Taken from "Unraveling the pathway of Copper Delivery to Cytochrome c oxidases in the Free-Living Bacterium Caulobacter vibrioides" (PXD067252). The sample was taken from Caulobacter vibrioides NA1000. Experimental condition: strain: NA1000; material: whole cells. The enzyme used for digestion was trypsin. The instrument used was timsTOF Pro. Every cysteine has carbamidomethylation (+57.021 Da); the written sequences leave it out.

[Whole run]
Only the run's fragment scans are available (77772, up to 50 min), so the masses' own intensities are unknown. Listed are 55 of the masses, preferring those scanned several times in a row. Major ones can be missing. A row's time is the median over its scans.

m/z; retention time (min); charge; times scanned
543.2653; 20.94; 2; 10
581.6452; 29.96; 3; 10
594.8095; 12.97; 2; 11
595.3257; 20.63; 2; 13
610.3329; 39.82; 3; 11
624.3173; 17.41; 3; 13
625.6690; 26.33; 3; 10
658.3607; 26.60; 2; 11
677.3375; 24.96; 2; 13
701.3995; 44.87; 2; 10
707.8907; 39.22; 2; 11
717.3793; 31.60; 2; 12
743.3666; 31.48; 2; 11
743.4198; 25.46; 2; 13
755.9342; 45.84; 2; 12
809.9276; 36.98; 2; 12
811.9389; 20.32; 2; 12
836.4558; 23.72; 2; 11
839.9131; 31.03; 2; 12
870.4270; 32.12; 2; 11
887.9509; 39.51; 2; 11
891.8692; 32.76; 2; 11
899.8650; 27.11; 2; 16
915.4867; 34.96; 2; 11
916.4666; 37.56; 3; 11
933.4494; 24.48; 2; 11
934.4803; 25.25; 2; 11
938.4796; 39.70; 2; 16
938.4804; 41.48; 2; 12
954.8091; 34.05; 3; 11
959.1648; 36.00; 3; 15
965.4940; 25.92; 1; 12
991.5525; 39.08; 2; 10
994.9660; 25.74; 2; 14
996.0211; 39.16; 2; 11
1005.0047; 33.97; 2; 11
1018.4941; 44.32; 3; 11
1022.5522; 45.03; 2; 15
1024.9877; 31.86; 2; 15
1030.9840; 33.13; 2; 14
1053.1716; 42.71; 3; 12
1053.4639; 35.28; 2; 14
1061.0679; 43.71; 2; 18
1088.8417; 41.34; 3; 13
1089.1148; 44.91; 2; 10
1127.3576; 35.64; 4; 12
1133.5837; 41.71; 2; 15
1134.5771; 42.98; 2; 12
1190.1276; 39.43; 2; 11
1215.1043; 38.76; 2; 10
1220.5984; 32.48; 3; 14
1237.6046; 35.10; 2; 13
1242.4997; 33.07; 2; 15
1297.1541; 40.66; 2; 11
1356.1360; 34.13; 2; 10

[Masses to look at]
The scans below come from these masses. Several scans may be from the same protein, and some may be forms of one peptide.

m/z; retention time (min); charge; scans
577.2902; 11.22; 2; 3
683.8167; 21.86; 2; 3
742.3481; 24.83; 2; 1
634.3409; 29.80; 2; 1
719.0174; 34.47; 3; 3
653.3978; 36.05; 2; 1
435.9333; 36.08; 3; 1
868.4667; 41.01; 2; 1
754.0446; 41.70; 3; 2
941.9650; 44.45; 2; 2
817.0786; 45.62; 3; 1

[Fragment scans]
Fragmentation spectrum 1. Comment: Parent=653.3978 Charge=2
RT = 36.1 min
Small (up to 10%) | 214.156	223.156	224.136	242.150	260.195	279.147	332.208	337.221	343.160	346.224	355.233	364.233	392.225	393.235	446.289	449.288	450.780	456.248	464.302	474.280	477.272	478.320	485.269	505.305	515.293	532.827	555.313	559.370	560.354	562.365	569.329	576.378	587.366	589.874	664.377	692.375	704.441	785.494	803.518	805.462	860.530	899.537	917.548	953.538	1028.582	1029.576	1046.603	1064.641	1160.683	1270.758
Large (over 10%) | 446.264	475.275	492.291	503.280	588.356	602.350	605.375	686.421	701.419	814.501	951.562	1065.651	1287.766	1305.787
Annotation:
- 260.195: y2 +LK
- 446.264: y4 +GE
- 503.280: y5 +G
- 602.350: y6 +V
- 701.419: y7 +V
- 814.501: y8 +I
- 951.562: y9 +H
- 1064.641: y10 +L
- 532.827: y10^2
- 242.150: b2 +QL
- 355.233: b3 +L
- 492.291: b4 +H
- 605.375: b5 +I
- 704.441: b6 +V
- 803.518: b7 +V
- 860.530: b8 +G
- 917.548: b9 +G
- 1046.603: b10 +E
- 485.269: y5-18
- 224.136: b2-18
- 337.221: b3-18
- 474.280: b4-18
- 587.366: b5-18
- 588.356: b5-17
- 785.494: b7-18
- 899.537: b9-18
- 1028.582: b10-18
- 1029.576: b10-17
- 515.293: b10-17^2
- 214.156: a2
- 1305.787: p
- 343.160: int VGGE
- 364.233: int LLH
- 449.288: int HIVV
First choice: QLLHIVVGGELK
Probability: 0.99
Alternative assignments: none close
Source protein: Inositol monophosphatase (CCNA_00309, A0A0H3C6H7)

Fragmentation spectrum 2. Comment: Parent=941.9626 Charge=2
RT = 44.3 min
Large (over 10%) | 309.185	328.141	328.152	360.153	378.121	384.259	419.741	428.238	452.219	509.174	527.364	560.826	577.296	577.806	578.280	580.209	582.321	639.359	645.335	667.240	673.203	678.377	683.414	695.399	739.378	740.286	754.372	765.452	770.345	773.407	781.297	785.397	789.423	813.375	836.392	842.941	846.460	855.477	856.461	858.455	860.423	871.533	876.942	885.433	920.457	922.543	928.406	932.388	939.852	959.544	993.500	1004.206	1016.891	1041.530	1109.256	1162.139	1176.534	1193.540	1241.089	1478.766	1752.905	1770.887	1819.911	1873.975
Annotation:
- 789.423: y7
- 846.460: y8 +G
- 959.544: y9 +I
- 509.174: b4
- 580.209: b5 +A
- 667.240: b6 +S
- 1193.540: b12
First choice: DVM[Oxidation]M[Oxidation]ASTGVIGVILDDSK
Probability: 0.90
Alternative assignments: none close
Source protein: Arginine biosynthesis bifunctional protein ArgJ (argJ, Q9A3Y4)

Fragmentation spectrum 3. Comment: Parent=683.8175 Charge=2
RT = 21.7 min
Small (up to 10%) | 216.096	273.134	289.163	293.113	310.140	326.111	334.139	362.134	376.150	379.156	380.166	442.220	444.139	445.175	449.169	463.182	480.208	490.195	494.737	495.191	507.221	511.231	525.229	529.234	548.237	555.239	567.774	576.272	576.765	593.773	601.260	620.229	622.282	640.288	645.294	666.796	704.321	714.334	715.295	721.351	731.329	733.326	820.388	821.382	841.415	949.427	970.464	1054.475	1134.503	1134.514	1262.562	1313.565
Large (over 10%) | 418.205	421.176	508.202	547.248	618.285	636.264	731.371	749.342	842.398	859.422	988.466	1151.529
Annotation: nothing assigned
First choice: unknown

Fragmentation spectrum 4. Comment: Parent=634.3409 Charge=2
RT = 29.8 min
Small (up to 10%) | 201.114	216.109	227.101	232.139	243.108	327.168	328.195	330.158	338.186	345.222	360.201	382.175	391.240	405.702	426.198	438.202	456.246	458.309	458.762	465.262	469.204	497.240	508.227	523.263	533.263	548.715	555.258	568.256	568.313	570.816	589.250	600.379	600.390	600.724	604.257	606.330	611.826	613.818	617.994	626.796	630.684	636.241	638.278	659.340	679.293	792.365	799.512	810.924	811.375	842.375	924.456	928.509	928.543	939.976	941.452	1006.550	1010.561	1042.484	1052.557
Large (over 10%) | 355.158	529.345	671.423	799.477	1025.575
Annotation: nothing assigned
First choice: none found

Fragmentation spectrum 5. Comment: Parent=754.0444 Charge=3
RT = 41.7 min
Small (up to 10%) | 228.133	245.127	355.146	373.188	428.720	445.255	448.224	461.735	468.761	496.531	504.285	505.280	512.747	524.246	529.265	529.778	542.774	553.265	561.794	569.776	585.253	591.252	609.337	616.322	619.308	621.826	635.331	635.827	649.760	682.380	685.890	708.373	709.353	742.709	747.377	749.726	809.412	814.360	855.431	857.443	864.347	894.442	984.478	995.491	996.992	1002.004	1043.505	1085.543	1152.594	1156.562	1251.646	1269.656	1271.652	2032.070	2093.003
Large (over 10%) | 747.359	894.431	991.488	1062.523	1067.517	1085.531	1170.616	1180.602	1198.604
Annotation:
- 504.285: y4
- 619.308: y5 +D
- 747.359: y6 +Q
- 894.431: y7 +F
- 991.488: y8 +P
- 1062.523: y9 +A
- 1002.004: y17^2
- 524.246: b5
- 708.373: b7 +LA
- 855.431: b8 +F
- 984.478: b9 +E
- 1085.531: b10 +T
- 1198.604: b11 +I
- 1269.656: b12 +A
- 635.331: b12^2
- 1043.505: b19^2
- 1067.517: b10-18
- 1180.602: b11-18
- 1251.646: b12-18
- 1170.616: a11
- 373.188: int PFQ
First choice: GLSEHLAFETIAPFQDESLR
Probability: 0.99
Alternative assignments: none close
Source protein: Glutathione S-transferase (CCNA_00146, A0A0H3C3W1)

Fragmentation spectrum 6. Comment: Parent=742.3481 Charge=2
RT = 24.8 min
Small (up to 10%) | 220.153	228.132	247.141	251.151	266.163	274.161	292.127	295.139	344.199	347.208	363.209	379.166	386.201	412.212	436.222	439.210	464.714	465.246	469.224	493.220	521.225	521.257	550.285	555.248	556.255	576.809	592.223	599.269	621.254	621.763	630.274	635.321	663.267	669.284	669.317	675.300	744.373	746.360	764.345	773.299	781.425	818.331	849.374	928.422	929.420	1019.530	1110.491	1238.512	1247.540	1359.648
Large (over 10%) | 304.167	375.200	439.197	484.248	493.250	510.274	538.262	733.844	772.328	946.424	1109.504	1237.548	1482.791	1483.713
Annotation:
- 484.248: y4
- 599.269: y5 +D
- 849.374: y7 +SY
- 946.424: y8 +P
- 1109.504: y9 +Y
- 555.248: y9^2
- 1237.548: y11 +GA
- 247.141: b2 +FV
- 304.167: b3 +G
- 375.200: b4 +A
- 538.262: b5 +Y
- 635.321: b6 +P
- 669.284: b12^2
- 266.163: y2-18
- 928.422: y8-18
- 464.714: y8-18^2
- 347.208: a4
- 510.274: a5
- 733.844: p-17^2
- 228.132: int VGA
- 292.127: int GAY
- 592.223: int PSYDE
First choice: FVGAYPSYDEAHK
Probability: 0.99
Alternative assignments: none close
Source protein: Inositol monophosphatase (CCNA_00309, A0A0H3C6H7)

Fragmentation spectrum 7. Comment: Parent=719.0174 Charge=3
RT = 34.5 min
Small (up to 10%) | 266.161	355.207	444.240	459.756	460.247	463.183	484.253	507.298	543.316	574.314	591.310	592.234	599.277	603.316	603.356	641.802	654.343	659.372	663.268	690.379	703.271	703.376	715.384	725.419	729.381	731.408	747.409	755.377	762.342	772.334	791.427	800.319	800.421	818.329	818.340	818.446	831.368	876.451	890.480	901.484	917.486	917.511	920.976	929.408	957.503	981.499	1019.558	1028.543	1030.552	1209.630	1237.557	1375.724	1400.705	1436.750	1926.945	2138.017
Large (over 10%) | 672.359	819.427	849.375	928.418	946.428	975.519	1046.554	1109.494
Relative to scan 6, the neutral mass is about 671.35 Da heavier. The peaks in common include that scan's y4, y5, y7, y8, y9 and y11. Moved by the same mass: that scan's b3 to 975.519 (b9 here), b4 to 1046.554 (b10 here), b5 to 1209.630 (b11 here).
Annotation:
- 355.207: y3 +AHK
- 484.253: y4 +E
- 599.277: y5 +D
- 762.342: y6 +Y
- 849.375: y7 +S
- 946.428: y8 +P
- 1109.494: y9 +Y
- 1237.557: y11 +GA
- 1926.945: y17
- 444.240: b4
- 543.316: b5 +V
- 672.359: b6 +E
- 819.427: b7 +F
- 459.756: b8^2 +V
- 975.519: b9 +G
- 1046.554: b10 +A
- 1209.630: b11 +Y
- 266.161: y2-18
- 831.368: y7-18
- 928.418: y8-18
- 929.408: y8-17
- 654.343: b6-18
- 901.484: b8-17
- 957.503: b9-18
- 1028.543: b10-18
- 463.183: int PSYD
- 663.268: int PSYDEA
First choice: DLSKVEFVGAYPSYDEAHK
Probability: 0.99
Alternative assignments: none close
Source protein: Inositol monophosphatase (CCNA_00309, A0A0H3C6H7)

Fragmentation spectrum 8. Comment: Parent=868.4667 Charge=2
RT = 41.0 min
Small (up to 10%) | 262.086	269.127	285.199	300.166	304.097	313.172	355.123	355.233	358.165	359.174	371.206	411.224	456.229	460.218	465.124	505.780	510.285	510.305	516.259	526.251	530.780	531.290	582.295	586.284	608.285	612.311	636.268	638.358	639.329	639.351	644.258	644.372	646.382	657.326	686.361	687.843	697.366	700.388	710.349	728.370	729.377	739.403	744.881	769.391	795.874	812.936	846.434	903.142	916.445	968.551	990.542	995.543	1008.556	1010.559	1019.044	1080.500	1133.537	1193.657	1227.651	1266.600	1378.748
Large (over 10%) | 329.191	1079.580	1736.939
Annotation:
- 329.191: y3 +PGR
- 697.366: y7
- 1008.556: y10 +PTL
- 1079.580: y11 +A
- 1378.748: y13 +WL
- 657.326: b7
- 728.370: b8 +A
- 526.251: y5-17
- 990.542: y10-18
- 531.290: y11-18^2
- 269.127: b4-18
- 639.329: b7-18
- 710.349: b8-18
- 371.206: int AWL
First choice: SAGAAWLAPTLGPVDPGR
Probability: 0.90
Alternative assignments: none close
Source protein: ARO8 family aminotransferase/HTH DNA-binding protein (CCNA_03215, A0A0H3CE95)
Apparently also in the isolation window: IPEAVQMPNLIEVQR, 2+, precursor 868.97. Ions: b4 411.224, y5 644.372, b7 769.391, y8 968.551, y10 1227.651

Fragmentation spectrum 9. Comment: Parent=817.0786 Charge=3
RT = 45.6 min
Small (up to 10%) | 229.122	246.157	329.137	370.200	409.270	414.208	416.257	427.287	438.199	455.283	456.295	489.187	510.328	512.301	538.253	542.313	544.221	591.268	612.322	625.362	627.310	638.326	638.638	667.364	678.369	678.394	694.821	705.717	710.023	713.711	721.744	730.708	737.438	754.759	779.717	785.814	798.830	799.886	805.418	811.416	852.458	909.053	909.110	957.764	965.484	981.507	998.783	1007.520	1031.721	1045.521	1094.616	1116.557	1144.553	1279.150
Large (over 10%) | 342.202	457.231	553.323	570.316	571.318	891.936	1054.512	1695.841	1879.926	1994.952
Annotation:
- 246.157: y2 +AR
- 416.257: y4 +GL
- 553.323: y5 +H
- 737.438: y7 +IA
- 852.458: y8 +D
- 981.507: y9 +E
- 1094.616: y10 +I
- 612.322: y11^2 +E
- 799.886: y14^2 +M[Oxidation]DI
- 1695.841: y15 +P
- 891.936: y16^2 +S
- 1879.926: y17 +P
- 1994.952: y18 +D
- 1054.512: y19^2 +L
- 229.122: b2 +LD
- 342.202: b3 +L
- 455.283: b4 +L
- 570.316: b5 +D
- 667.364: b6 +P
- 1045.521: y19-18^2
- 811.416: p-17^3
- 457.231: int DLLD
First choice: LDLLDPSPM[Oxidation]DIEIEDIAHGLAR
Probability: 0.99
Alternative assignments: none close
Source protein: HD family metal-dependent phosphohydrolase (CCNA_03892, A0A0H3ICY6)

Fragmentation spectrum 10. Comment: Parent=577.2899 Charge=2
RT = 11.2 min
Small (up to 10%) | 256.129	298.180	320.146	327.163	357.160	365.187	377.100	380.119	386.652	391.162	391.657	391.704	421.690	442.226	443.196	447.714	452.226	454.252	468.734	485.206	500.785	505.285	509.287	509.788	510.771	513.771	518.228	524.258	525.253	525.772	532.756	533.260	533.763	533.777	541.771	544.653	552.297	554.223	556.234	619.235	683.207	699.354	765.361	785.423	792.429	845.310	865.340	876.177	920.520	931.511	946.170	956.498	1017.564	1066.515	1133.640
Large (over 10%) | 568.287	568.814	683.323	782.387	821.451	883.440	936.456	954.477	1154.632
Annotation:
- 454.252: y4
- 683.323: y6 +DN
- 782.387: y7 +V
- 391.704: y7^2
- 883.440: y8 +T
- 442.226: y8^2
- 954.477: y9 +A
- 541.771: y10^2 +Q
- 765.361: y7-17
- 936.456: y9-18
- 468.734: y9-18^2
- 533.260: y10-17^2
First choice: AQATVDNAHAR
Probability: 0.99
Alternative assignments: none close
Source protein: Inositol monophosphatase (CCNA_00309, A0A0H3C6H7)

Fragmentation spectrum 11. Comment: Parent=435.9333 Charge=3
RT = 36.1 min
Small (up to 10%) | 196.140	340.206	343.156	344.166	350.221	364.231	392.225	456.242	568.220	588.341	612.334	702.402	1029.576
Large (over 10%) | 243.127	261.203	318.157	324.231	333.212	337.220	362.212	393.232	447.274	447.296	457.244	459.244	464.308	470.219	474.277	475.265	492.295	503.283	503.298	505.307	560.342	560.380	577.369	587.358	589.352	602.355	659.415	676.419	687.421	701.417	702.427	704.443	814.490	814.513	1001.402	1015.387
Same neutral mass as scan 1, at another charge and at about the same time. Recurring here: that scan's b4, b6, y5, y6, y7 and y8.
Annotation:
- 503.283: y5
- 602.355: y6 +V
- 701.417: y7 +V
- 814.513: y8 +I
- 492.295: b4
- 704.443: b6 +IV
- 337.220: b3-18
- 474.277: b4-18
- 475.265: b4-17
- 587.358: b5-18
- 588.341: b5-17
- 687.421: b6-17
- 1029.576: b10-17
- 350.221: int HIV
First choice: QLLHIVVGGELK
Probability: 0.90
Alternative assignments: none close
Source protein: Inositol monophosphatase (CCNA_00309, A0A0H3C6H7)

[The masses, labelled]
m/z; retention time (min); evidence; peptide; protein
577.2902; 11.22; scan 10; AQATVDNAHAR; Inositol monophosphatase (A0A0H3C6H7)
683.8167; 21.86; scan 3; no label; -
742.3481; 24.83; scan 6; FVGAYPSYDEAHK; Inositol monophosphatase (A0A0H3C6H7)
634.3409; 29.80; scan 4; no label; -
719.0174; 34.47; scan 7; DLSKVEFVGAYPSYDEAHK; Inositol monophosphatase (A0A0H3C6H7)
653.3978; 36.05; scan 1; QLLHIVVGGELK; Inositol monophosphatase (A0A0H3C6H7)
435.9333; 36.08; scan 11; QLLHIVVGGELK; Inositol monophosphatase (A0A0H3C6H7)
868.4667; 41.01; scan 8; SAGAAWLAPTLGPVDPGR; ARO8 family aminotransferase/HTH DNA-binding protein (A0A0H3CE95)
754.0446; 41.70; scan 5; GLSEHLAFETIAPFQDESLR; Glutathione S-transferase (A0A0H3C3W1)
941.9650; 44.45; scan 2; DVM[Oxidation]M[Oxidation]ASTGVIGVILDDSK; argJ
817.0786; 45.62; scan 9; LDLLDPSPM[Oxidation]DIEIEDIAHGLAR; HD family metal-dependent phosphohydrolase (A0A0H3ICY6)

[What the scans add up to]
- Scans 1, 6, 7, 10 and 11: 4 peptides of Inositol monophosphatase (CCNA_00309, A0A0H3C6H7). These scans cover residues 8-19, 28-46 and 52-62 of its 77 residues.